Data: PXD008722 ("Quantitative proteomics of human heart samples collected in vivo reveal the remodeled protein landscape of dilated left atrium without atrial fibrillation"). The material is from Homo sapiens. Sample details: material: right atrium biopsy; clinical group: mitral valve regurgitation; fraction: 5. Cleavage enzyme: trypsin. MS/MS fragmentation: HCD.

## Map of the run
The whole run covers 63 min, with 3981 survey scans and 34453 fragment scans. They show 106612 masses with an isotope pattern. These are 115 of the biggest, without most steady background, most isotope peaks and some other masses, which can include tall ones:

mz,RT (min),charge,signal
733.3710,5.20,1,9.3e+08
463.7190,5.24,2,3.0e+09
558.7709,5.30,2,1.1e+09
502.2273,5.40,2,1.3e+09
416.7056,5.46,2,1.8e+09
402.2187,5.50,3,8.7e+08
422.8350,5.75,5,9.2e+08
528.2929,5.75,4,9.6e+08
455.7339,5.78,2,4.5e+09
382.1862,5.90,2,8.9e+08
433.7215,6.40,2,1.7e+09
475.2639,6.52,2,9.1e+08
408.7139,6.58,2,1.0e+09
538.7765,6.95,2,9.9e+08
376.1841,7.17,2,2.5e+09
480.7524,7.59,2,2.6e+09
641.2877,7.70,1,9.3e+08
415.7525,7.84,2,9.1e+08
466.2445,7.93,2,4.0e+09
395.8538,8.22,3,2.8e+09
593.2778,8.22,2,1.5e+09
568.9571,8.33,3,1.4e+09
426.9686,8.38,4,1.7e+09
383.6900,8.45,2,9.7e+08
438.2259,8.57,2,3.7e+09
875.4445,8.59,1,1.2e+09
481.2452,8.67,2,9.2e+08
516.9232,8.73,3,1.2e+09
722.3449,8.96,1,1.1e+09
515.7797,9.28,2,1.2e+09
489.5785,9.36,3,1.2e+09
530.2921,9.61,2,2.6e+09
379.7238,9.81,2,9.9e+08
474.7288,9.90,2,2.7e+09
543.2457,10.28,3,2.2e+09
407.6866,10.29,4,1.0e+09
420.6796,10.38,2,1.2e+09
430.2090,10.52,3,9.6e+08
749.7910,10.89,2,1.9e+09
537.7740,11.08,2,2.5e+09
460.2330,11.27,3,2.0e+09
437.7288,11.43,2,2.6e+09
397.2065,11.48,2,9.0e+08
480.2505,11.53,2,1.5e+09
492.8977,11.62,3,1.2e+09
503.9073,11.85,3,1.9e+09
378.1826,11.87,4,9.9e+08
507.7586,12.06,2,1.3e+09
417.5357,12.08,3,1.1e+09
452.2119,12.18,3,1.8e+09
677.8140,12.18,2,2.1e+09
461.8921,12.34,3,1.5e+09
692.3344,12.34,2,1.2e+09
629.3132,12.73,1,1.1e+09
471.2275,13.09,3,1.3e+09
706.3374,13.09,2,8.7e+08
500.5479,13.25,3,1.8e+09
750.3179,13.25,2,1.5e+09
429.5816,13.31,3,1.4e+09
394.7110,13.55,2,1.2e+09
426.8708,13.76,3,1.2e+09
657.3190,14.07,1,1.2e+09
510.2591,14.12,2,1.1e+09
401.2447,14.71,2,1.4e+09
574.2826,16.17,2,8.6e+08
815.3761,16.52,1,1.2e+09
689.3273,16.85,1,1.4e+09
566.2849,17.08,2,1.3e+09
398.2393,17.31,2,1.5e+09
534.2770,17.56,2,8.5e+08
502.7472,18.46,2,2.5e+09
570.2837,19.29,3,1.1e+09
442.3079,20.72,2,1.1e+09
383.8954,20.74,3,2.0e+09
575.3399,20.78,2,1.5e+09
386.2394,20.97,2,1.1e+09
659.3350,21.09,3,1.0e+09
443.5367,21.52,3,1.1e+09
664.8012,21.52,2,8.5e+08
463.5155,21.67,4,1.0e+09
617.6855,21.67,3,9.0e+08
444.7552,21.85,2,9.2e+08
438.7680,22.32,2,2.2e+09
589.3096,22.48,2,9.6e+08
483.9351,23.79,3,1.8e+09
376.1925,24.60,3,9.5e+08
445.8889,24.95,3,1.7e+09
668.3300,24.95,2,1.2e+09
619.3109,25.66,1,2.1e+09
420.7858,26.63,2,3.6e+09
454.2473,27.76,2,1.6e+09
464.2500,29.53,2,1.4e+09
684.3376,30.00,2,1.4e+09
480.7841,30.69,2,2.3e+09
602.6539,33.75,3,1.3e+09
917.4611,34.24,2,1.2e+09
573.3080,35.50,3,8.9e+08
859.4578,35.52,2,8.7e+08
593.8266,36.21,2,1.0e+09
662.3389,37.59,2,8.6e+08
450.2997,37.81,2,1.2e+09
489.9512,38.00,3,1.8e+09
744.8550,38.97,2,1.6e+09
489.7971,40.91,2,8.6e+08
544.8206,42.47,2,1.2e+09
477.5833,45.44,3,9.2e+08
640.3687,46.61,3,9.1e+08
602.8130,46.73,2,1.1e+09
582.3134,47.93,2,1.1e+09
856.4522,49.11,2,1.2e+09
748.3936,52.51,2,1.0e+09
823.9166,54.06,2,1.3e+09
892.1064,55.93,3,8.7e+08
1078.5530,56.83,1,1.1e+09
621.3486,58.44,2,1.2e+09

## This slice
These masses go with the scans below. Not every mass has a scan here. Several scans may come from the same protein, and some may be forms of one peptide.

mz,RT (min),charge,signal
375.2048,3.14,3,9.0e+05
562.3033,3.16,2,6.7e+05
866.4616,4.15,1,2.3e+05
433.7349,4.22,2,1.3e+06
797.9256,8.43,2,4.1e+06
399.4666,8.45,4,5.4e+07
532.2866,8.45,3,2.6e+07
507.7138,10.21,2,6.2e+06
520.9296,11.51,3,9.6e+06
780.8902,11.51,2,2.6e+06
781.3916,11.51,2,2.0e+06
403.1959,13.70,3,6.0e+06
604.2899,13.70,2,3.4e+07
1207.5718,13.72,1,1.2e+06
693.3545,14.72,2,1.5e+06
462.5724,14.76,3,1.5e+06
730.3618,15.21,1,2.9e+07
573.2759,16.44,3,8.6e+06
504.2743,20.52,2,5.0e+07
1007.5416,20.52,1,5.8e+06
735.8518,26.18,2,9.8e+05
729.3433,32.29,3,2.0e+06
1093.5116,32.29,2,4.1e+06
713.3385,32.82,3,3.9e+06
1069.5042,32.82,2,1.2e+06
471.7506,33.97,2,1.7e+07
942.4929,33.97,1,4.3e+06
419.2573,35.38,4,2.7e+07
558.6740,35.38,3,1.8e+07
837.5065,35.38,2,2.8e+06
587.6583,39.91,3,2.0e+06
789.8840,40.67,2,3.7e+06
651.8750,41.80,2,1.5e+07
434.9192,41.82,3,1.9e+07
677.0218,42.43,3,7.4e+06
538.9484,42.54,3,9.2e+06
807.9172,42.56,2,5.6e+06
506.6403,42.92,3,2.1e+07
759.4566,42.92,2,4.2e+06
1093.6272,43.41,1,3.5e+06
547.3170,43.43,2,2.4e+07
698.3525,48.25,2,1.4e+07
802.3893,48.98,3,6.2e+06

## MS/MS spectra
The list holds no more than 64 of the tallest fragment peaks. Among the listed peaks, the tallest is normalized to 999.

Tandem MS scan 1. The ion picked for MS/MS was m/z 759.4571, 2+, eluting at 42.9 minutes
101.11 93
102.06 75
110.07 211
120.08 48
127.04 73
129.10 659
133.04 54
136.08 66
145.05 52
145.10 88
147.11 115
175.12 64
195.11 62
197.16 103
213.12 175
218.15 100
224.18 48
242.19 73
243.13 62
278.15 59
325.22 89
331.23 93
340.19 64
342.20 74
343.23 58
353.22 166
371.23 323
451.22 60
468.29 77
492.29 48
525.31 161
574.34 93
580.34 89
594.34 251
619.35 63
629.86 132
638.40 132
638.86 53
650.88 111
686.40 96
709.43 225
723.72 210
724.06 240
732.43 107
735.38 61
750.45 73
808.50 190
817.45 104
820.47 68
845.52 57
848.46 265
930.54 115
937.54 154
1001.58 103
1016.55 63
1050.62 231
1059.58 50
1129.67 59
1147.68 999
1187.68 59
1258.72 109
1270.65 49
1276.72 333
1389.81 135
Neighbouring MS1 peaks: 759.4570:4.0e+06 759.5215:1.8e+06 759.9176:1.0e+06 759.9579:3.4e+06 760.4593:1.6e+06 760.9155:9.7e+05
Interpreted peaks: y1+ at 147.11, y2+ at 218.15, y3+ at 331.23, y4+ at 468.29, y5+ at 525.31, y6+ at 638.40, y7+ at 709.43, y8+ at 808.50, y9+ at 937.54, y11+ at 1147.68, y11++ at 574.34, y12+ at 1276.72, y12++ at 638.86, y13+ at 1389.81, b2+ at 242.19, b3+ at 371.23, b10+ at 1050.62, b11+ at 1187.68, b11++ at 594.34, b12++ at 650.88, b13++ at 686.40, y1-H2O+ at 129.10, y11-H2O+ at 1129.67, y12-H2O+ at 1258.72, y12-H2O++ at 629.86, b2-H2O+ at 224.18, b3-H2O+ at 353.22, a1+ at 101.11, a3+ at 343.23, precursor-H2O++ at 750.45, int. IE at 243.13, int. IEP at 340.19, int. LEV at 342.20, immonium E at 102.06, immonium H at 110.07
Putative peptide: KIEPLEVALGHLAK (confident)
Source protein: Titin (TTN, Q8WZ42)

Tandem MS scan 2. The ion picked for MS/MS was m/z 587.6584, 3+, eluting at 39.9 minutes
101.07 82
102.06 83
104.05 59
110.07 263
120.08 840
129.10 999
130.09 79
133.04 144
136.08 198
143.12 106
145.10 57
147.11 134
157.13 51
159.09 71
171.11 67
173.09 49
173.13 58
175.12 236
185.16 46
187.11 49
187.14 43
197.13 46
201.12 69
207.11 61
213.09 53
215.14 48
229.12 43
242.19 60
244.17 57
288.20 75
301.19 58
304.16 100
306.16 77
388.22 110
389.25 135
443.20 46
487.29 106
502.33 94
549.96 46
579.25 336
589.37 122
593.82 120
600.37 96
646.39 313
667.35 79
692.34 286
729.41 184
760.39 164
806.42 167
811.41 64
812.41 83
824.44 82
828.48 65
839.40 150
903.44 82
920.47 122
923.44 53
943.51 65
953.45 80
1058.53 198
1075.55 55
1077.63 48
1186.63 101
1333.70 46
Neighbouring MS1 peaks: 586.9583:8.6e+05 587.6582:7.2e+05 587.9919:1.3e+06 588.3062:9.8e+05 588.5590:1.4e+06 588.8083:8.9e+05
Interpreted peaks: y1+ at 147.11, y2+ at 244.17, y3+ at 301.19, y4+ at 388.22, y5+ at 487.29, y6+ at 600.37, y7+ at 729.41, y8+ at 828.48, y9+ at 943.51, y10+ at 1058.53, y11+ at 1186.63, y11++ at 593.82, y12+ at 1333.70, y12++ at 667.35, y13++ at 760.39, y14++ at 824.44, y14+++ at 549.96, b2+ at 242.19, y1-H2O+ at 129.10, y1-NH3+ at 130.09, immonium E at 102.06, immonium F at 120.08, immonium W at 159.09
Putative peptide: IKWFKDDVELVSGPK (confident)
Source protein: Titin (TTN, Q8WZ42)

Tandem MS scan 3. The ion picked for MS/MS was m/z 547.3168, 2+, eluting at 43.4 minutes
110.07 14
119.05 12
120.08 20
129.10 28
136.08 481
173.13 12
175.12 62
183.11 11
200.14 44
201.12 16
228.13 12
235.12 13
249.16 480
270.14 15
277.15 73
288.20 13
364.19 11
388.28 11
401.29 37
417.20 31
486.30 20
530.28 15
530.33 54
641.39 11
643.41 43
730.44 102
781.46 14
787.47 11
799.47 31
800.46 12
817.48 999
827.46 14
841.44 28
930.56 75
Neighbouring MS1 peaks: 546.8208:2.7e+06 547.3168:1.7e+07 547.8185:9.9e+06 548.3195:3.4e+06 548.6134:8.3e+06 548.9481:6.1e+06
Interpreted peaks: y1+ at 175.12, y2+ at 288.20, y3+ at 401.29, y4+ at 530.33, y5+ at 643.41, y6+ at 730.44, y7+ at 817.48, y8+ at 930.56, b2+ at 277.15, b3+ at 364.19, y7-H2O+ at 799.47, y7-NH3+ at 800.46, a2+ at 249.16, int. IS-CO at 173.13, int. IS-H2O at 183.11, int. IS at 201.12, int. SSLE at 417.20, immonium Y at 136.08
Putative peptide: YISSLEILR (confident)
Source protein: Titin (TTN, Q8WZ42)

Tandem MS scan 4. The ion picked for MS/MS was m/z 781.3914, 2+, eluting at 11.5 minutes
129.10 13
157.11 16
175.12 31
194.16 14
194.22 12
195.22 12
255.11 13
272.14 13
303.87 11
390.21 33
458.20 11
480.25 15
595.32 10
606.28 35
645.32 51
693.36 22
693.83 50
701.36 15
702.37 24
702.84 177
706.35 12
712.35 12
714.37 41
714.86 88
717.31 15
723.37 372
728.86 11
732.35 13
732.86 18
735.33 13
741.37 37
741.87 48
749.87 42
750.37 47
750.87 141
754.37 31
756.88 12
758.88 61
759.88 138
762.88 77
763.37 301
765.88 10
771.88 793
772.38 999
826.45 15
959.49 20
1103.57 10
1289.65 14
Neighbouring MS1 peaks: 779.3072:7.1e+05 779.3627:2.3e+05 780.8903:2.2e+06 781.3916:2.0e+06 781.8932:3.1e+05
Interpreted peaks: y1+ at 175.12, y3+ at 390.21, y5+ at 606.28, y6+ at 735.33, y9+ at 1103.57, y11+ at 1289.65, y11++ at 645.32, y12++ at 723.37, b2+ at 272.14, b4+ at 458.20, b7+ at 826.45, b12++ at 693.83, y1-H2O+ at 157.11, y6-H2O+ at 717.31, y12-H2O++ at 714.37, y12-NH3++ at 714.86, b2-NH3+ at 255.11, precursor-H2O++ at 771.88, precursor-NH3++ at 772.38
Putative peptide: DRGEVIRESENTR as its M+1 isotope (confident)
Source protein: Titin (TTN, Q8WZ42)

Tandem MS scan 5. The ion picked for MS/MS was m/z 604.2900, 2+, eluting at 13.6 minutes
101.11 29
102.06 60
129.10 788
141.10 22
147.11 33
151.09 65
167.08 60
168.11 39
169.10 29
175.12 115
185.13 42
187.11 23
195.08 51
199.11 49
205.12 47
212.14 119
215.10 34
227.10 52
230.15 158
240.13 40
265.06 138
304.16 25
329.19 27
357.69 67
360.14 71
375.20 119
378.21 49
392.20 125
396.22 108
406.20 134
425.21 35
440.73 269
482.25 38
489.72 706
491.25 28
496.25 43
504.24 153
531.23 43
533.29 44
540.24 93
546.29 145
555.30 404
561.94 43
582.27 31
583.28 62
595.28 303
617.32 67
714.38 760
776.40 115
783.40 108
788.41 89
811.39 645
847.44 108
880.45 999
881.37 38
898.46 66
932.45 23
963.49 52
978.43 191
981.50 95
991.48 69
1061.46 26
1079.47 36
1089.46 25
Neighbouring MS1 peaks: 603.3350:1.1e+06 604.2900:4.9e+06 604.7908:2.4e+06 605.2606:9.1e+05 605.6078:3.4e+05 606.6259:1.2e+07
Interpreted peaks: y1+ at 175.12, y2+ at 304.16, y3+ at 375.20, y4+ at 504.24, y5+ at 617.32, y6+ at 714.38, y6++ at 357.69, y7+ at 881.37, y8+ at 978.43, y8++ at 489.72, y9+ at 1079.47, y9++ at 540.24, b2+ at 230.15, y7-H3PO4+ at 783.40, y7-H3PO4++ at 392.20, y8-H3PO4+ at 880.45, y8-H3PO4++ at 440.73, y9-H3PO4+ at 981.50, y9-H2O+ at 1061.46, y9-H3PO4++ at 491.25, y9-H2O++ at 531.23, b2-H2O+ at 212.14, b4-H3PO4+ at 396.22, a1+ at 101.11, precursor-H3PO4++ at 555.30, precursor-H2O++ at 595.28, int. TP at 199.11, int. PS[Phospho] at 265.06, immonium E at 102.06
Putative peptide: KTPS[Phospho]PIEAER (confident)
Source protein: Titin (TTN, Q8WZ42)

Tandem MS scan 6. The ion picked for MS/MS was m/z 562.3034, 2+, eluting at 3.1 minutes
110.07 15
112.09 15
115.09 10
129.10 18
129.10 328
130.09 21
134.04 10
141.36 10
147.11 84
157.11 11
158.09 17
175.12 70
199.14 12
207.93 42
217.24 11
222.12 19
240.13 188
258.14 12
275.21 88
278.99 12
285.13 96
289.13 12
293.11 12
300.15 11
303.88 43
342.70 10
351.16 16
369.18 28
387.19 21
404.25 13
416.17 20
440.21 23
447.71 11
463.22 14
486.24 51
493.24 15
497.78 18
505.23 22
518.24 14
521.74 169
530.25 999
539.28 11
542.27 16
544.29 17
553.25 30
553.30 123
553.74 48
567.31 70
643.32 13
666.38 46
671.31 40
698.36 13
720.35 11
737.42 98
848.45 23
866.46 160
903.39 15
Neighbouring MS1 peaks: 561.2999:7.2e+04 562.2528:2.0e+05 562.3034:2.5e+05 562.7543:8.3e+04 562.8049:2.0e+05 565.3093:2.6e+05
Interpreted peaks: y1+ at 147.11, y2+ at 275.21, y3+ at 404.25, y4+ at 567.31, y5+ at 666.38, y6+ at 737.42, y7+ at 866.46, y8++ at 497.78, b2+ at 258.14, b3+ at 387.19, b6+ at 720.35, y1-H2O+ at 129.10, y1-NH3+ at 130.09, y7-H2O+ at 848.45, b2-H2O+ at 240.13, b3-H2O+ at 369.18, b4-H2O+ at 440.21, b5-H2O+ at 539.28, precursor-H2O++ at 553.30, int. EAV at 300.15, int. EAVY at 463.22
Putative peptide: EKEAVYEKK (confident)
Source protein: Titin (TTN, Q8WZ42)

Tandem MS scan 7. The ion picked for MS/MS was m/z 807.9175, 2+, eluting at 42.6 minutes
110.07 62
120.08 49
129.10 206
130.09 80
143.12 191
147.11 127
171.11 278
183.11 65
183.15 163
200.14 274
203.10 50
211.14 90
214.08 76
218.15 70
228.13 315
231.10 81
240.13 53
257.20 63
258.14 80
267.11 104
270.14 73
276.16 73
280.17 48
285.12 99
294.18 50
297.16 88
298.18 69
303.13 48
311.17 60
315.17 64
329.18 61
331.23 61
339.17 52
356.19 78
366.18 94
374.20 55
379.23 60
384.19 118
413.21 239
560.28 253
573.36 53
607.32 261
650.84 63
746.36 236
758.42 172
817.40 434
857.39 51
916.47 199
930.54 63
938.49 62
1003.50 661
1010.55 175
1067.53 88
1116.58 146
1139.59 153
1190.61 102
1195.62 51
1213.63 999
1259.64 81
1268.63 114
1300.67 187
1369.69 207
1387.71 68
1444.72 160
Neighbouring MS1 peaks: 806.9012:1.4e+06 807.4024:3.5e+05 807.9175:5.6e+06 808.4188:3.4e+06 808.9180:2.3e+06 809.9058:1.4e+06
Interpreted peaks: y1+ at 147.11, y2+ at 276.16, y3+ at 413.21, y4+ at 560.28, y5+ at 746.36, y6+ at 817.40, y7+ at 916.47, y8+ at 1003.50, y9+ at 1116.58, y10+ at 1213.63, y10++ at 607.32, y11+ at 1300.67, y11++ at 650.84, y12+ at 1387.71, y13+ at 1444.72, b2+ at 171.11, b3+ at 228.13, b4+ at 315.17, y1-H2O+ at 129.10, y1-NH3+ at 130.09, y2-H2O+ at 258.14, y10-H2O+ at 1195.62, y12-H2O+ at 1369.69, b4-H2O+ at 297.16, b5-H2O+ at 384.19, a2+ at 143.12, a3+ at 200.14, int. PI-CO at 183.15, int. PI at 211.14, int. HE at 267.11, int. SPI-H2O at 280.17, int. SPI at 298.18, int. AGSS at 303.13, immonium H at 110.07, immonium F at 120.08
Putative peptide: VAGSSPISVAWFHEK (confident)
Source protein: Titin (TTN, Q8WZ42)

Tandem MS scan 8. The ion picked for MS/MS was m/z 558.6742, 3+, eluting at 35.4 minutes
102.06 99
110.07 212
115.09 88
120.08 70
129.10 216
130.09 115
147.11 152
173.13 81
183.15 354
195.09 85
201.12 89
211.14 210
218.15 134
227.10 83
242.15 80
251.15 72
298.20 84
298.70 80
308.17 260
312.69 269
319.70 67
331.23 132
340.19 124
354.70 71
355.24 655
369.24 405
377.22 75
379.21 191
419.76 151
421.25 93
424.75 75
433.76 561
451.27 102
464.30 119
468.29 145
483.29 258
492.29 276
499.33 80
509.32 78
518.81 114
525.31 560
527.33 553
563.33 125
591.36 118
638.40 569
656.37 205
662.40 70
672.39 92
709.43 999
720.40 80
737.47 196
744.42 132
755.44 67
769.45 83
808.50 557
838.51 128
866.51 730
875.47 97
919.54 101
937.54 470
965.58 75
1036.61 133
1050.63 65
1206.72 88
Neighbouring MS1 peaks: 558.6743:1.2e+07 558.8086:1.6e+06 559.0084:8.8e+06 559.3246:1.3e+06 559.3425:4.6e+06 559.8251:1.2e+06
Compared with scan 1, this peptide measures about 156.10 Da heavier. The peaks in common include that scan's y2+, y3+, y4+, y5+, y6+, y7+, y8+ and y9+. Moved by the same mass, divided by the ion's charge: scan 1's b3+ to 527.33 (b4+ here), b10+ to 1206.72 (b11+ here), b11++ to 672.39 (b12++ here).
Interpreted peaks: y1+ at 147.11, y2+ at 218.15, y3+ at 331.23, y4+ at 468.29, y5+ at 525.31, y6+ at 638.40, y6++ at 319.70, y7+ at 709.43, y8+ at 808.50, y9+ at 937.54, y10+ at 1050.63, b4+ at 527.33, b5++ at 312.69, b6+ at 737.47, b6++ at 369.24, b7+ at 866.51, b7++ at 433.76, b8+ at 965.58, b8++ at 483.29, b9+ at 1036.61, b9++ at 518.81, b11+ at 1206.72, b12++ at 672.39, y1-H2O+ at 129.10, y1-NH3+ at 130.09, y2-NH3+ at 201.12, y4-NH3+ at 451.27, y9-H2O+ at 919.54, b4-H2O+ at 509.32, b7-H2O++ at 424.75, a4+ at 499.33, a7+ at 838.51, int. PL-CO at 183.15, int. GH at 195.09, int. PL at 211.14, int. EP at 227.10, int. ALG at 242.15, int. HL at 251.15, int. LGH at 308.17, int. IEP at 340.19, int. ALGH at 379.21, int. LGHL at 421.25, immonium E at 102.06, immonium H at 110.07
Putative peptide: RKIEPLEVALGHLAK (confident)
Source protein: Titin (TTN, Q8WZ42)

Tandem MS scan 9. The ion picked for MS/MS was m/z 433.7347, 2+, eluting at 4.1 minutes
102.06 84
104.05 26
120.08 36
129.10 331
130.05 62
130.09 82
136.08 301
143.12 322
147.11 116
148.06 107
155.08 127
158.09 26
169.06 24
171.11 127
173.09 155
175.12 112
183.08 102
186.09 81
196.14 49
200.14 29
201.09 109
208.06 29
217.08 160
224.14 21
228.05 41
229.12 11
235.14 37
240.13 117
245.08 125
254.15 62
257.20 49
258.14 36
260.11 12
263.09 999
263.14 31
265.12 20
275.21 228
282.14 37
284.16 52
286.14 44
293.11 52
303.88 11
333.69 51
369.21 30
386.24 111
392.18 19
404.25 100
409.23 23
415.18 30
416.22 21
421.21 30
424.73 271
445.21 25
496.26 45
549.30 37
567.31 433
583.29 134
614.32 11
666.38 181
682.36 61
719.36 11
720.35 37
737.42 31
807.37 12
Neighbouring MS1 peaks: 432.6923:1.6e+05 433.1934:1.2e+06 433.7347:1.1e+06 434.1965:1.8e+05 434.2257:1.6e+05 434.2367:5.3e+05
Compared with scan 6, this peptide measures about 257.14 Da lighter. Shared peaks include that scan's y1+, y2+, y3+, y4+, y5+ and y6+. Shifted by that mass, divided by the ion's charge: scan 6's y8++ to 369.21 (y6++ here).
Interpreted peaks: y1+ at 147.11, y2+ at 275.21, y3+ at 404.25, y4+ at 567.31, y4++ at 284.16, y5+ at 666.38, y5++ at 333.69, y6+ at 737.42, y6++ at 369.21, b2+ at 201.09, b6+ at 720.35, y1-H2O+ at 129.10, y1-NH3+ at 130.09, y2-H2O+ at 257.20, y3-H2O+ at 386.24, y4-H2O+ at 549.30, b2-H2O+ at 183.08, b3-H2O+ at 282.14, b4-H2O+ at 445.21, a1+ at 102.06, a2+ at 173.09, precursor-H2O++ at 424.73, int. AV-CO at 143.12, int. AV at 171.11, int. VY-CO at 235.14, int. EK-H2O at 240.13, int. EK at 258.14, int. VY at 263.14, int. YE-CO at 265.12, int. YE at 293.11, int. VYE at 392.18, int. YEK at 421.21, immonium Y at 136.08
Putative peptide: EAVYEKK (confident)
Source protein: Titin (TTN, Q8WZ42)

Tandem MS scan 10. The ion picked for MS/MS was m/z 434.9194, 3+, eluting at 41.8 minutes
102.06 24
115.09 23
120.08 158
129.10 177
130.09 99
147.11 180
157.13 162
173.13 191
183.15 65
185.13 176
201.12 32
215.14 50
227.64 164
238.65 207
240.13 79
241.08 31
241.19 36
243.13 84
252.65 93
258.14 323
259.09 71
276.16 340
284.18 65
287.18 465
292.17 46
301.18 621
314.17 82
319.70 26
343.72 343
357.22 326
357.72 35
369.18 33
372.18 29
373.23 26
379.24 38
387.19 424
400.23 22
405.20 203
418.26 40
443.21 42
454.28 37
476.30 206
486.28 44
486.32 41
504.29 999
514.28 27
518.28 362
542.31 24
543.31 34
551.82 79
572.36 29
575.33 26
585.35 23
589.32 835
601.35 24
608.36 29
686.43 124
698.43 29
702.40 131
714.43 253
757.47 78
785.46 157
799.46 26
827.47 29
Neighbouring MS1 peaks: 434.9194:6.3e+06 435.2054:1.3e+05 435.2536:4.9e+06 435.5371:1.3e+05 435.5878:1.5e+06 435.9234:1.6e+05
Interpreted peaks: y1+ at 147.11, y2+ at 276.16, y3+ at 405.20, y4+ at 518.28, y5+ at 589.32, y6+ at 702.40, y7+ at 799.46, y7++ at 400.23, y9++ at 551.82, y10++ at 608.36, b2+ at 201.12, b3+ at 357.22, b4+ at 504.29, b4++ at 252.65, b5+ at 601.35, b5++ at 301.18, b6+ at 714.43, b6++ at 357.72, b7+ at 785.46, y1-H2O+ at 129.10, y1-NH3+ at 130.09, y2-H2O+ at 258.14, y3-H2O+ at 387.19, b4-H2O+ at 486.28, b5-H2O++ at 292.17, a2+ at 173.13, a4+ at 476.30, a6+ at 686.43, a7+ at 757.47, int. LA-CO at 157.13, int. LA at 185.13, int. LE-CO at 215.14, int. EE-H2O at 241.08, int. LE at 243.13, int. EE at 259.09, int. ALE at 314.17, int. LEE at 372.18, int. ALEE at 443.21, immonium E at 102.06, immonium F at 120.08
Putative peptide: SLRFPLALEEK (confident)
Source protein: Titin (TTN, Q8WZ42)

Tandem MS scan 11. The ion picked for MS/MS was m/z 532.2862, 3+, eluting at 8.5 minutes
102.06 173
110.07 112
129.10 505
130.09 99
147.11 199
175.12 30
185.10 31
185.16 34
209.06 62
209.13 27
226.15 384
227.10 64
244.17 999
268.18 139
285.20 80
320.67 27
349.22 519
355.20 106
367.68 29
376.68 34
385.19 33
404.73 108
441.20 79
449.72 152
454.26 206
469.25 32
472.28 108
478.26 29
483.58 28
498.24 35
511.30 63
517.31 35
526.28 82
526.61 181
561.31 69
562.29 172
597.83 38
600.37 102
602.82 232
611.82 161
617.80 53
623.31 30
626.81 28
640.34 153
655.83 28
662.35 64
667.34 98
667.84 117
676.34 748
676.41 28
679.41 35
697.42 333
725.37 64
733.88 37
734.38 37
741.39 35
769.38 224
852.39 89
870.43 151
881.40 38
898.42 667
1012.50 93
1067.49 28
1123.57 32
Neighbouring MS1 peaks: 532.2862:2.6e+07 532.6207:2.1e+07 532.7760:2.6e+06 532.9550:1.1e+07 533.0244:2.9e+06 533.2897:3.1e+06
Interpreted peaks: y1+ at 147.11, y2+ at 244.17, y4+ at 472.28, y5+ at 600.37, y6+ at 697.42, y6++ at 349.22, y8++ at 478.26, y11++ at 655.83, y12++ at 733.88, b2+ at 285.20, b4+ at 511.30, b5+ at 640.34, b5++ at 320.67, b6+ at 769.38, b6++ at 385.19, b7+ at 898.42, b7++ at 449.72, b8++ at 498.24, b9+ at 1123.57, b9++ at 562.29, b10++ at 611.82, b11++ at 676.34, y1-H2O+ at 129.10, y1-NH3+ at 130.09, y2-H2O+ at 226.15, y3-H2O+ at 355.20, y4-H2O+ at 454.26, y6-H2O+ at 679.41, y7-H2O++ at 404.73, y8-H2O++ at 469.25, b2-NH3+ at 268.18, b5-NH3+ at 623.31, b6-NH3++ at 376.68, b7-NH3+ at 881.40, b7-NH3++ at 441.20, b10-H2O++ at 602.82, b11-H2O++ at 667.34, b11-NH3++ at 667.84, a6+ at 741.39, a7+ at 870.43, precursor-H2O+++ at 526.28, precursor-NH3+++ at 526.61, int. PE at 227.10, immonium E at 102.06, y12++ 13C at 734.38
Putative peptide: KRPEEEEPKVEPK (confident)
Source protein: Titin (TTN, Q8WZ42)

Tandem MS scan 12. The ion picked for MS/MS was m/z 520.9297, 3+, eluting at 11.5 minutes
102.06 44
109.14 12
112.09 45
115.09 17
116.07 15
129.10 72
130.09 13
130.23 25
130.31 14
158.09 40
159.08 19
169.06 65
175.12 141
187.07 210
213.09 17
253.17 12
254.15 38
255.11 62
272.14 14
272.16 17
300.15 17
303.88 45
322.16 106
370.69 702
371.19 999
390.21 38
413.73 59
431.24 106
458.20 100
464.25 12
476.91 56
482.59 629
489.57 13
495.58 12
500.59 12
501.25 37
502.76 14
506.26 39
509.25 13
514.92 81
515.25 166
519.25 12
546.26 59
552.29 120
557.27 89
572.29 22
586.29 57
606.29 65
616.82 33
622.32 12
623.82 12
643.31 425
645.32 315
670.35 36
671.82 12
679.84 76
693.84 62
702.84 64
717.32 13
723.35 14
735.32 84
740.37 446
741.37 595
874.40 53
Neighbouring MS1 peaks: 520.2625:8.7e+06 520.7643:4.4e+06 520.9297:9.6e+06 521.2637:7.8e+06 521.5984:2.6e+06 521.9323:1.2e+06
Interpreted peaks: y1+ at 175.12, y3+ at 390.21, y4+ at 519.25, y5+ at 606.29, y6+ at 735.32, y8++ at 502.76, y9++ at 552.29, y10++ at 616.82, y11++ at 645.32, y12+++ at 482.59, b2+ at 272.14, b4+ at 458.20, b5+ at 557.27, b6+ at 670.35, b7++ at 413.73, b10++ at 586.29, b11++ at 643.31, b12++ at 693.84, y1-NH3+ at 158.09, y4-H2O+ at 501.25, y6-H2O+ at 717.32, y7-NH3+ at 874.40, b2-NH3+ at 255.11, precursor-H2O+++ at 514.92, precursor-NH3+++ at 515.25, immonium E at 102.06, immonium R-NH3 at 112.09
Putative peptide: DRGEVIRESENTR (confident)
Source protein: Titin (TTN, Q8WZ42)

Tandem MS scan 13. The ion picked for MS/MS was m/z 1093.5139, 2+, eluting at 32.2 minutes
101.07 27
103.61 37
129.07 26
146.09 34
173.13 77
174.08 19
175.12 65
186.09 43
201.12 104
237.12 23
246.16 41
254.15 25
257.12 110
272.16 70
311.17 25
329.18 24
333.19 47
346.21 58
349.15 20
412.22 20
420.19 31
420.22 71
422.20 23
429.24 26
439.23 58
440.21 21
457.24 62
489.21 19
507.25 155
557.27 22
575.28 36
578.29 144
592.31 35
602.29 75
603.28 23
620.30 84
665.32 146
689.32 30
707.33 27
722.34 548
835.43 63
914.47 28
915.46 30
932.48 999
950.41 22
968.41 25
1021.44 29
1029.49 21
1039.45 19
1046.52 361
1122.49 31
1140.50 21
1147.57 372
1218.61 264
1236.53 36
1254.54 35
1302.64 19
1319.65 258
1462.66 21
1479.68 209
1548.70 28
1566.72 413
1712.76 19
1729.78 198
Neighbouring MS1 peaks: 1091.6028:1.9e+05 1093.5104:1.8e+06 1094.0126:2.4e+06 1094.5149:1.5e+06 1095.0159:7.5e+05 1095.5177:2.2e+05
Interpreted peaks: y1+ at 175.12, y2+ at 246.16, y3+ at 333.19, y4+ at 420.22, y5+ at 507.25, y6+ at 578.29, y7+ at 665.32, y8+ at 722.34, y9+ at 835.43, y10+ at 932.48, y11+ at 1046.52, y12+ at 1147.57, y13+ at 1218.61, y14+ at 1319.65, y15+ at 1479.68, y16+ at 1566.72, y17+ at 1729.78, b2+ at 201.12, b3+ at 272.16, b4+ at 329.18, b5+ at 457.24, b6+ at 620.30, b7+ at 707.33, b9+ at 968.41, b10+ at 1039.45, b11+ at 1140.50, b12+ at 1254.54, y10-H2O+ at 914.47, y10-NH3+ at 915.46, y11-NH3+ at 1029.49, y14-NH3+ at 1302.64, y15-NH3+ at 1462.66, y16-H2O+ at 1548.70, y17-NH3+ at 1712.76, b3-H2O+ at 254.15, b4-H2O+ at 311.17, b5-H2O+ at 439.23, b5-NH3+ at 440.21, b6-H2O+ at 602.29, b7-H2O+ at 689.32, b9-H2O+ at 950.41, b10-H2O+ at 1021.44, b11-H2O+ at 1122.49, b12-H2O+ at 1236.53, a2+ at 173.13, a5+ at 429.24, a6+ at 592.31, int. AG at 129.07, int. GQ at 186.09, int. AGQ at 257.12, int. GQY at 349.15, int. AGQY at 420.19, immonium Q at 101.07
Putative peptide: SLAGQYSC[Carbamidomethyl]TATNPIGSASSSAR (confident)
Source protein: Titin (TTN, Q8WZ42)

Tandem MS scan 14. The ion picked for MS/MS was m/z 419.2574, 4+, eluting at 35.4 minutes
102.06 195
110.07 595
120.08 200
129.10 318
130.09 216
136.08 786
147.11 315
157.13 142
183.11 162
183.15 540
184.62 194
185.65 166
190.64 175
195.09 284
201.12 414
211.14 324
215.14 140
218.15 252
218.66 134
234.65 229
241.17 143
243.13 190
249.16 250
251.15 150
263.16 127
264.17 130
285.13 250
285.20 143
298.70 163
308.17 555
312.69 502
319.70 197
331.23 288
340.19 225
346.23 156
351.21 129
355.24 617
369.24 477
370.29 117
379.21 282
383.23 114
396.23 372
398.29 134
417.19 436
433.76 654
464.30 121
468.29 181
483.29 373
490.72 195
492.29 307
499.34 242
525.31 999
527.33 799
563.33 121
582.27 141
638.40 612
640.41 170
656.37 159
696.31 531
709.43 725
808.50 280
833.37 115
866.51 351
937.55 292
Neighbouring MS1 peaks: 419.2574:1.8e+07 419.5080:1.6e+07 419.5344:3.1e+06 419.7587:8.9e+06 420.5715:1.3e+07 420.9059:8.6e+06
Same neutral mass as scan 8, at another charge and at about the same time. The peaks in common include that scan's y3+, y4+, y5+, y6+, y6++, y7+, y8+ and y9+.
Interpreted peaks: y1+ at 147.11, y2+ at 218.15, y3+ at 331.23, y4+ at 468.29, y4++ at 234.65, y5+ at 525.31, y5++ at 263.16, y6+ at 638.40, y6++ at 319.70, y7+ at 709.43, y8+ at 808.50, y9+ at 937.55, y11+++ at 383.23, b2+ at 285.20, b3+ at 398.29, b4+ at 527.33, b4++ at 264.17, b5++ at 312.69, b6++ at 369.24, b7+ at 866.51, b7++ at 433.76, b8++ at 483.29, y1-H2O+ at 129.10, y1-NH3+ at 130.09, y2-NH3+ at 201.12, b3-H2O++ at 190.64, a3+ at 370.29, a4+ at 499.34, int. PL-CO at 183.15, int. GH at 195.09, int. PL at 211.14, int. IE-CO at 215.14, int. IE at 243.13, int. HL at 251.15, int. LGH at 308.17, int. IEP at 340.19, int. ALGH at 379.21, immonium E at 102.06, immonium H at 110.07
Putative peptide: RKIEPLEVALGHLAK (confident)
Source protein: Titin (TTN, Q8WZ42)

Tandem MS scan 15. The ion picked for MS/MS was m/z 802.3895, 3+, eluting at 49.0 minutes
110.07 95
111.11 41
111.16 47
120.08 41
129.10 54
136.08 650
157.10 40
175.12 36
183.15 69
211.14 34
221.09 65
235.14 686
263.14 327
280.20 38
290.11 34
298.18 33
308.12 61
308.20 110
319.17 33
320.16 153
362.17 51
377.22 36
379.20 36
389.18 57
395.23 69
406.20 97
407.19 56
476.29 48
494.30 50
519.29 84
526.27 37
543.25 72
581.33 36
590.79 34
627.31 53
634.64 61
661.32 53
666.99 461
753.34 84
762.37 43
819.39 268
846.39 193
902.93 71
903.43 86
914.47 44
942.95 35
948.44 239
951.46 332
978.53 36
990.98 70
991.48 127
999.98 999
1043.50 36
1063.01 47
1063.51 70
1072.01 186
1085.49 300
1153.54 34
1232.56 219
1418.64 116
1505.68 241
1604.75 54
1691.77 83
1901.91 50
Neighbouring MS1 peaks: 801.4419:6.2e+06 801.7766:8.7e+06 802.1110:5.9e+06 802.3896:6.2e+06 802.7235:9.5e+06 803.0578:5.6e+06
Interpreted peaks: y1+ at 175.12, y3+ at 319.17, y4+ at 406.20, y5+ at 519.29, y7+ at 762.37, y8+ at 819.39, y9+ at 948.44, y10+ at 1085.49, y10++ at 543.25, y11+ at 1232.56, y12+ at 1418.64, y13+ at 1505.68, y13++ at 753.34, y14+ at 1604.75, y15+ at 1691.77, y15++ at 846.39, y16++ at 902.93, y17+ at 1901.91, y17++ at 951.46, y18++ at 999.98, y19++ at 1043.50, y20++ at 1072.01, y21++ at 1153.54, b2+ at 263.14, b3+ at 320.16, b4+ at 407.19, y17-NH3++ at 942.95, y18-H2O++ at 990.98, y20-H2O++ at 1063.01, y20-NH3++ at 1063.51, b4-H2O+ at 389.18, b18-H2O++ at 991.48, a2+ at 235.14, a4+ at 379.20, int. PI-CO at 183.15, int. PI at 211.14, int. YG at 221.09, int. YGS-H2O at 290.11, int. PIS at 298.18, int. YGS at 308.12, int. PPI at 308.20, int. SPPI at 395.23, int. PPISV at 494.30, int. PPISVS at 581.33, immonium H at 110.07, immonium F at 120.08, immonium Y at 136.08, y16++ 13C at 903.43
Putative peptide: VYGSPPISVSWFHEGNEISSGR (confident)
Source protein: Titin (TTN, Q8WZ42)

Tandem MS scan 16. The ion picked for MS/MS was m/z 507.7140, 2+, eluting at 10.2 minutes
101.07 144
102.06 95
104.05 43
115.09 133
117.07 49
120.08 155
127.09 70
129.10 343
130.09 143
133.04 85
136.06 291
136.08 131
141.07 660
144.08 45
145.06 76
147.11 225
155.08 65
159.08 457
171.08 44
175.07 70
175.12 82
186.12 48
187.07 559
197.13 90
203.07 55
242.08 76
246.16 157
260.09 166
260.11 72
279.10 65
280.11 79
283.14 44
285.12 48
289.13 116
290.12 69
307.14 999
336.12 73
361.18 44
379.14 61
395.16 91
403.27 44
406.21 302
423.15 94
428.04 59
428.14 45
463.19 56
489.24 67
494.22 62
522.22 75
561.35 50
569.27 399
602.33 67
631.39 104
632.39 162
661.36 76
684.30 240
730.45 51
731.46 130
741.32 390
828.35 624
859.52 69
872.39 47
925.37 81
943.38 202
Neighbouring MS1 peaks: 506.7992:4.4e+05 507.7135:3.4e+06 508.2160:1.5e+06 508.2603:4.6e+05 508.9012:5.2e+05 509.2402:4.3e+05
Interpreted peaks: y1+ at 147.11, y2+ at 307.14, y3+ at 406.21, y4+ at 569.27, y5+ at 684.30, y6+ at 741.32, y7+ at 828.35, y8+ at 943.38, b2+ at 187.07, y1-H2O+ at 129.10, y1-NH3+ at 130.09, y2-H2O+ at 289.13, y2-NH3+ at 290.12, y8-H2O+ at 925.37, y8-H2O++ at 463.19, b5-H2O+ at 428.14, a2+ at 159.08, int. SG-CO at 117.07, int. SG at 145.06, int. DS-CO at 175.07, int. DS at 203.07, int. DSG-H2O at 242.08, int. DSG at 260.09, int. VC[Carbamidomethyl] at 260.11, int. DY at 279.10, int. GDY at 336.12, int. SGDY at 423.15, immonium C(cam) at 133.04, immonium Y at 136.08
Putative peptide: ADSGDYVC[Carbamidomethyl]K (confident)
Source protein: Titin (TTN, Q8WZ42)

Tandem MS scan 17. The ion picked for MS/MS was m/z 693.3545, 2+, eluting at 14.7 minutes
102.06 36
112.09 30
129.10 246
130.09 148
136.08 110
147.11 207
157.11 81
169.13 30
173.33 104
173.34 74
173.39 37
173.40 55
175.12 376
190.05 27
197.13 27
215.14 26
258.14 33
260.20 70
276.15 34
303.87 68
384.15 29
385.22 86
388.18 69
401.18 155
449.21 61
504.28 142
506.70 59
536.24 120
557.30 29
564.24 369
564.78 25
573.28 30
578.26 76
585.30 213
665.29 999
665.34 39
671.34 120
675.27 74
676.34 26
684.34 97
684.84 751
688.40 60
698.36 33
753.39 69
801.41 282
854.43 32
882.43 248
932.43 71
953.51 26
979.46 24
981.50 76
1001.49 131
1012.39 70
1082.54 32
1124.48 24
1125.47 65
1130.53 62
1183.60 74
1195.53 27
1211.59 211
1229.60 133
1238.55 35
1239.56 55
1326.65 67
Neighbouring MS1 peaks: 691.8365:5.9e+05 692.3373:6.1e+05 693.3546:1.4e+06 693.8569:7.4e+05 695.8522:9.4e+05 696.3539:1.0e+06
Interpreted peaks: y1+ at 175.12, y4+ at 504.28, y7+ at 801.41, y9+ at 1001.49, y10+ at 1130.53, y11+ at 1229.60, b3+ at 385.22, b5+ at 585.30, b7+ at 753.39, b8+ at 882.43, b9+ at 981.50, b10+ at 1082.54, b11+ at 1211.59, y1-H2O+ at 157.11, y3-NH3+ at 388.18, a5+ at 557.30, a9+ at 953.51, a11+ at 1183.60, precursor-H2O++ at 684.34, precursor-NH3++ at 684.84, immonium E at 102.06, immonium R-NH3 at 112.09
Putative peptide: RVEAEPAEVTER (confident)
Source protein: Titin (TTN, Q8WZ42)

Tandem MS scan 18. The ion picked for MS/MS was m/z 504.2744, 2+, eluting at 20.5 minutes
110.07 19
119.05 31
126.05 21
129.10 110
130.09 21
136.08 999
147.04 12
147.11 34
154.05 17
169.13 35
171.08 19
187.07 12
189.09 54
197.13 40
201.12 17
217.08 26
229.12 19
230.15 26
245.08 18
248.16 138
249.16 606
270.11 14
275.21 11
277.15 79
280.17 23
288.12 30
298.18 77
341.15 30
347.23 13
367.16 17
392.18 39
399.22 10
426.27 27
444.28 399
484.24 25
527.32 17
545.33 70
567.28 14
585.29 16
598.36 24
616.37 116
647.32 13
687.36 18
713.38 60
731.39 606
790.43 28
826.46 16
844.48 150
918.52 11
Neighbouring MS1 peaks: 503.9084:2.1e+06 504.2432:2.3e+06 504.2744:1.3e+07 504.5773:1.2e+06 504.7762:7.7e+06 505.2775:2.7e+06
Interpreted peaks: y1+ at 147.11, y2+ at 248.16, y3+ at 347.23, y4+ at 444.28, y5+ at 545.33, y6+ at 616.37, y7+ at 731.39, y8+ at 844.48, b2+ at 277.15, b3+ at 392.18, y1-H2O+ at 129.10, y1-NH3+ at 130.09, y2-H2O+ at 230.15, y4-H2O+ at 426.27, y5-H2O+ at 527.32, y6-H2O+ at 598.36, y7-H2O+ at 713.38, y8-H2O+ at 826.46, a2+ at 249.16, int. PV-CO at 169.13, int. DA at 187.07, int. PV at 197.13, int. VT at 201.12, int. LD at 229.12, int. DAT-H2O at 270.11, int. TPV-H2O at 280.17, int. DAT at 288.12, int. TPV at 298.18, int. TPVT at 399.22, immonium Y at 136.08
Putative peptide: YLDATPVTK (confident)
Source protein: Titin (TTN, Q8WZ42)

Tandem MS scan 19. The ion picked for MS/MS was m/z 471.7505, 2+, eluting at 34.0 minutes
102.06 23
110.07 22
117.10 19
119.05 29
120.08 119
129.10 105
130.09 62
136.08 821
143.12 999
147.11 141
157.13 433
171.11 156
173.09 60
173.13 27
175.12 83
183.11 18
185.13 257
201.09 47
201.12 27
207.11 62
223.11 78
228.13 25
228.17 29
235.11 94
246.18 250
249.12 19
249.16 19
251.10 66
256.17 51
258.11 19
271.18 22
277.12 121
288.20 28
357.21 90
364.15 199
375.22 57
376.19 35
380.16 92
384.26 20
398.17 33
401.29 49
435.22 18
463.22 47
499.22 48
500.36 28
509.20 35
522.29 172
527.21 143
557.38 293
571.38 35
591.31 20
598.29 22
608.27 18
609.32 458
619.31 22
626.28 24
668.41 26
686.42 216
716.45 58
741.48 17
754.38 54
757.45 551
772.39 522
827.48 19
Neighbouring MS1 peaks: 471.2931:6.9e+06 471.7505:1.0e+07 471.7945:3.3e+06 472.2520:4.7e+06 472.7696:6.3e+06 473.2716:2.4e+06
Interpreted peaks: y1+ at 147.11, y2+ at 246.18, y3+ at 375.22, y4+ at 522.29, y5+ at 609.32, y6+ at 772.39, b2+ at 171.11, y1-H2O+ at 129.10, y1-NH3+ at 130.09, y2-H2O+ at 228.17, y3-H2O+ at 357.21, y5-H2O+ at 591.31, y6-H2O+ at 754.38, a2+ at 143.12, int. SF-CO at 207.11, int. YS-CO at 223.11, int. SF at 235.11, int. FE-CO at 249.12, int. YS at 251.10, int. FE at 277.12, int. SFE at 364.15, int. FEV at 376.19, int. YSF-H2O at 380.16, int. YSF at 398.17, int. SFEV at 463.22, int. YSFE at 527.21, immonium E at 102.06, immonium F at 120.08, immonium Y at 136.08
Putative peptide: GLYSFEVK (confident)
Source protein: Titin (TTN, Q8WZ42)
Probable co-eluting peptide: ALAEGVLLR/2 at m/z 471.29, with y1+ at 175.12, b2+ at 185.13, b3+ at 256.17, y2+ at 288.20, y3+ at 401.29, y4+ at 500.36, y5+ at 557.38, y6+ at 686.42, y7+ at 757.45

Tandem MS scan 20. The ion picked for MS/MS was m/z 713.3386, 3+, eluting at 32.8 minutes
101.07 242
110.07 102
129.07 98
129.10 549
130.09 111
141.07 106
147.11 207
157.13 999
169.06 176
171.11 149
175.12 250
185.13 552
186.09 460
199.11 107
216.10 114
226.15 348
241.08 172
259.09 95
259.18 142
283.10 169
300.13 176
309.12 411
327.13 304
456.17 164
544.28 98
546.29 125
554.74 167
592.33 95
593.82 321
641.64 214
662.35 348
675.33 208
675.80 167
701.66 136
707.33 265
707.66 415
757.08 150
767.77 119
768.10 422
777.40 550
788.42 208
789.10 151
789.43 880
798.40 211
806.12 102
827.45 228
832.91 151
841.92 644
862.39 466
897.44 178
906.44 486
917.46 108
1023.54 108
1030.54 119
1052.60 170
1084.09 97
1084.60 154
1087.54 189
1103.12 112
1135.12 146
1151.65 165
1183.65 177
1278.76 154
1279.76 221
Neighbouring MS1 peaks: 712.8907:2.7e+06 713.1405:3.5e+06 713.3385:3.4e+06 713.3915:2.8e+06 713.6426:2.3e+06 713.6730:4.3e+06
Interpreted peaks: y1+ at 175.12, y4+ at 546.29, y5+ at 675.33, y6+ at 788.42, y7+ at 917.46, y8+ at 1030.54, y9++ at 593.82, y10++ at 662.35, y12++ at 777.40, y13++ at 841.92, y14++ at 906.44, b3+ at 327.13, b4+ at 456.17, b9++ at 554.74, b11++ at 675.80, y13-H2O++ at 832.91, y14-H2O++ at 897.44, b3-H2O+ at 309.12, precursor-H2O+++ at 707.33, precursor-NH3+++ at 707.66, immonium Q at 101.07, immonium H at 110.07
Putative peptide: [Gln->pyro-Glu]-QSQEEETHRLEIEEIER (confident)
Source protein: Titin (TTN, Q8WZ42)

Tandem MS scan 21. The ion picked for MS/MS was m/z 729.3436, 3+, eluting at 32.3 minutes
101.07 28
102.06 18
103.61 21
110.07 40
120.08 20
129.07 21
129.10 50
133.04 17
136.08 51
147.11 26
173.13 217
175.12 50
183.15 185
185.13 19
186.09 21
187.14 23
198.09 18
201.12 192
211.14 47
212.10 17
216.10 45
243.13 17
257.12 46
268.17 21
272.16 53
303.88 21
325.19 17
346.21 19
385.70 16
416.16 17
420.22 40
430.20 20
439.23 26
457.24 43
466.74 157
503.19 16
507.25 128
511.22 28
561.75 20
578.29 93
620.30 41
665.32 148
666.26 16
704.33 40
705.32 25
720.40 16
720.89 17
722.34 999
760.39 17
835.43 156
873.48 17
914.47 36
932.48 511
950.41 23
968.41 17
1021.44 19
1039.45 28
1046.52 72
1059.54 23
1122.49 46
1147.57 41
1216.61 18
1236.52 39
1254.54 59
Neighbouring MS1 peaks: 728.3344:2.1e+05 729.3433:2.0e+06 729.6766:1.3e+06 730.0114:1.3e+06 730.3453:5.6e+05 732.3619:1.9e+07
The same neutral mass as scan 13, in a different charge state and at about the same time. Shared peaks include that scan's y5+, y6+, y7+, y8+, y9+, y10+, y11+ and y12+.
Interpreted peaks: y1+ at 175.12, y4+ at 420.22, y5+ at 507.25, y6+ at 578.29, y7+ at 665.32, y8+ at 722.34, y9+ at 835.43, y10+ at 932.48, y10++ at 466.74, y11+ at 1046.52, y12+ at 1147.57, b2+ at 201.12, b3+ at 272.16, b5+ at 457.24, b6+ at 620.30, b9+ at 968.41, b10+ at 1039.45, b12+ at 1254.54, y8-H2O+ at 704.33, y10-H2O+ at 914.47, b5-H2O+ at 439.23, b9-H2O+ at 950.41, b10-H2O+ at 1021.44, b11-H2O+ at 1122.49, b12-H2O+ at 1236.52, a2+ at 173.13, int. AG at 129.07, int. PI-CO at 183.15, int. LA at 185.13, int. GQ at 186.09, int. TN-H2O at 198.09, int. PI at 211.14, int. NP at 212.10, int. TN at 216.10, int. AGQ at 257.12, int. PIG at 268.17, int. NPI at 325.19, immonium Q at 101.07, immonium C(cam) at 133.04, immonium Y at 136.08
Putative peptide: SLAGQYSC[Carbamidomethyl]TATNPIGSASSSAR (confident)
Source protein: Titin (TTN, Q8WZ42)

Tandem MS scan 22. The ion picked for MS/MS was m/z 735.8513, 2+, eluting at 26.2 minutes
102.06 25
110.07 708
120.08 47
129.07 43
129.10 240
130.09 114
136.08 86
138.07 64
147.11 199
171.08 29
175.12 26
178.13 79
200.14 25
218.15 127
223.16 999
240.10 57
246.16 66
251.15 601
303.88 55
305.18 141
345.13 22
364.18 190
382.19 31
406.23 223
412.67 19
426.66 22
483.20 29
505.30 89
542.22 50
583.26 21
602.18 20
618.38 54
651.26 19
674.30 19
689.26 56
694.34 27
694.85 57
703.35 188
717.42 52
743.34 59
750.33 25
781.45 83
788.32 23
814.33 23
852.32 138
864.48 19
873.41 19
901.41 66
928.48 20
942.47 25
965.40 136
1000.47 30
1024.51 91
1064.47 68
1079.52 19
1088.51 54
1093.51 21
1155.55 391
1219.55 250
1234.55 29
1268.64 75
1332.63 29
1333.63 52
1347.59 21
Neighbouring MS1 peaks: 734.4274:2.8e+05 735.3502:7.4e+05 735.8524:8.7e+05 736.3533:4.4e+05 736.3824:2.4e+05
Interpreted peaks: y1+ at 147.11, y2+ at 218.15, y3+ at 305.18, y4+ at 406.23, y5+ at 505.30, y6+ at 618.38, y7+ at 781.45, y8+ at 928.48, y9+ at 1088.51, y10+ at 1219.55, y11+ at 1332.63, b2+ at 251.15, b3+ at 382.19, b4+ at 542.22, b5+ at 689.26, b6+ at 852.32, b6++ at 426.66, b7+ at 965.40, b7++ at 483.20, b8+ at 1064.47, b9++ at 583.26, y1-H2O+ at 129.10, y1-NH3+ at 130.09, y2-H2O+ at 200.14, y8-CH4SO+ at 864.48, y9-CH4SO+ at 1024.51, y10-CH4SO+ at 1155.55, y11-CH4SO+ at 1268.64, b3-H2O+ at 364.18, b6-CH4SO+ at 788.32, b7-CH4SO+ at 901.41, b8-CH4SO+ at 1000.47, b10-H2O+ at 1234.55, a2+ at 223.16, precursor-CH4SO++ at 703.35, int. MC[Carbamidomethyl]M[Oxidation]Y at 602.18, immonium H at 110.07, immonium Y at 136.08, y11+ 13C at 1333.63
Putative peptide: HIMC[Carbamidomethyl]M[Oxidation]YLVTSAK as its M+1 isotope (confident)
Source protein: Titin (TTN, Q8WZ42)

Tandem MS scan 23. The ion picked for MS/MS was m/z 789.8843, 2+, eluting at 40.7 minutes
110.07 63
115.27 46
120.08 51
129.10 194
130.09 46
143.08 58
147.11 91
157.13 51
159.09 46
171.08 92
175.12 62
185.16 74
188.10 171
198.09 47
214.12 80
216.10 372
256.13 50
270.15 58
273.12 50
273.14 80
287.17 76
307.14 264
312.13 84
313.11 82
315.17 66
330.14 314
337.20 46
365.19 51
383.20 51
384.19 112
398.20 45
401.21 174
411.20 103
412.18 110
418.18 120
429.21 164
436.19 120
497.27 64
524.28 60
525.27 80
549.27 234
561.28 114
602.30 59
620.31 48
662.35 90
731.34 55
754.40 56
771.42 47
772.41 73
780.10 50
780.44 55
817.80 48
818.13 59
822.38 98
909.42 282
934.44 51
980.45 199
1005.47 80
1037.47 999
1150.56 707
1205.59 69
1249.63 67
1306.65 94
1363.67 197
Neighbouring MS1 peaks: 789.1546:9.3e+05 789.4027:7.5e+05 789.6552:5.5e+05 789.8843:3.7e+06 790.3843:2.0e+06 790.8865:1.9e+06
Interpreted peaks: y1+ at 147.11, y2+ at 307.14, y3+ at 436.19, y4+ at 549.27, y5+ at 662.35, y6+ at 822.38, y7+ at 909.42, y8+ at 980.45, y9+ at 1037.47, y10+ at 1150.56, y11+ at 1249.63, y12+ at 1306.65, y13+ at 1363.67, b2+ at 216.10, b3+ at 273.12, b4+ at 330.14, b5+ at 429.21, y1-H2O+ at 129.10, y1-NH3+ at 130.09, y3-H2O+ at 418.18, b2-H2O+ at 198.09, b4-H2O+ at 312.13, b4-NH3+ at 313.11, b5-H2O+ at 411.20, b5-NH3+ at 412.18, b6-H2O+ at 524.28, b6-NH3+ at 525.27, a2+ at 188.10, a5+ at 401.21, int. GGV at 214.12, int. TGGV at 315.17
Putative peptide: NTGGVLGASC[Carbamidomethyl]ILEC[Carbamidomethyl]K (confident)
Source protein: Titin (TTN, Q8WZ42)

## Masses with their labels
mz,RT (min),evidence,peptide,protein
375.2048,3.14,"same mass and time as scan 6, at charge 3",EKEAVYEKK,TTN
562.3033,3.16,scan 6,EKEAVYEKK,TTN
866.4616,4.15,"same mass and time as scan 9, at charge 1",EAVYEKK,TTN
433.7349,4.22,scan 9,EAVYEKK,TTN
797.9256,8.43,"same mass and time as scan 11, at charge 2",KRPEEEEPKVEPK,TTN
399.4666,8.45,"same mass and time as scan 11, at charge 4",KRPEEEEPKVEPK,TTN
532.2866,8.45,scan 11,KRPEEEEPKVEPK,TTN
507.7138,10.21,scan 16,ADSGDYVC[Carbamidomethyl]K,TTN
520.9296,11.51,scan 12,DRGEVIRESENTR,TTN
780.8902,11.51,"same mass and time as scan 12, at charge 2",DRGEVIRESENTR,TTN
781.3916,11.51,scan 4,DRGEVIRESENTR as its M+1 isotope,TTN
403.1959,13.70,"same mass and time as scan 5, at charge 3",KTPS[Phospho]PIEAER,TTN
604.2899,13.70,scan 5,KTPS[Phospho]PIEAER,TTN
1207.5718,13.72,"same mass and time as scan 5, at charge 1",KTPS[Phospho]PIEAER,TTN
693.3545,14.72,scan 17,RVEAEPAEVTER,TTN
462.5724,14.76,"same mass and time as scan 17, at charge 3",RVEAEPAEVTER,TTN
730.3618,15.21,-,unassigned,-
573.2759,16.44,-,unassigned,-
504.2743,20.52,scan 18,YLDATPVTK,TTN
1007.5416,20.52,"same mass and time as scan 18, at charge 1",YLDATPVTK,TTN
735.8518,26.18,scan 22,HIMC[Carbamidomethyl]M[Oxidation]YLVTSAK as its M+1 isotope,TTN
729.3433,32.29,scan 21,SLAGQYSC[Carbamidomethyl]TATNPIGSASSSAR,TTN
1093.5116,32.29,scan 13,SLAGQYSC[Carbamidomethyl]TATNPIGSASSSAR,TTN
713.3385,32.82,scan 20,[Gln->pyro-Glu]-QSQEEETHRLEIEEIER,TTN
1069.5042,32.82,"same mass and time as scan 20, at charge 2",[Gln->pyro-Glu]-QSQEEETHRLEIEEIER,TTN
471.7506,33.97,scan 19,GLYSFEVK,TTN
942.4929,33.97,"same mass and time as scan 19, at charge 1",GLYSFEVK,TTN
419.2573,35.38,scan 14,RKIEPLEVALGHLAK,TTN
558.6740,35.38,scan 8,RKIEPLEVALGHLAK,TTN
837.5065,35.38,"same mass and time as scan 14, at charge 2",RKIEPLEVALGHLAK,TTN
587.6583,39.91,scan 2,IKWFKDDVELVSGPK,TTN
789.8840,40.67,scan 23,NTGGVLGASC[Carbamidomethyl]ILEC[Carbamidomethyl]K,TTN
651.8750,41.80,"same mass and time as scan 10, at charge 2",SLRFPLALEEK,TTN
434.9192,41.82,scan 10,SLRFPLALEEK,TTN
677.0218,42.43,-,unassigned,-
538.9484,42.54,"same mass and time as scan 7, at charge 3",VAGSSPISVAWFHEK,TTN
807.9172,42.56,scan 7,VAGSSPISVAWFHEK,TTN
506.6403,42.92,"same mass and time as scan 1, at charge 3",KIEPLEVALGHLAK,TTN
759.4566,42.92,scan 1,KIEPLEVALGHLAK,TTN
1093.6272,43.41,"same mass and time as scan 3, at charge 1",YISSLEILR,TTN
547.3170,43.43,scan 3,YISSLEILR,TTN
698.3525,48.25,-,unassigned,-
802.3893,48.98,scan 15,VYGSPPISVSWFHEGNEISSGR,TTN

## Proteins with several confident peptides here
- Scans 1, 2, 3, 4, 5, 6, 7, 8, 9, 10, 11, 12, 13, 14, 15, 16, 17, 18, 19, 20, 21, 22 and 23: 20 peptides of Titin (TTN, Q8WZ42). These scans cover residues 4010-4020, 4121-4132, 4229-4237, 4387-4401, 4436-4444, 6288-6302, 6735-6764, 7514-7526, 7640-7647, 8632-8653, 9049-9070, 9338-9346, 9542-9558, 9978-9986, 10473-10484, 11882-11894 and 12006-12015 of its 34350 residues.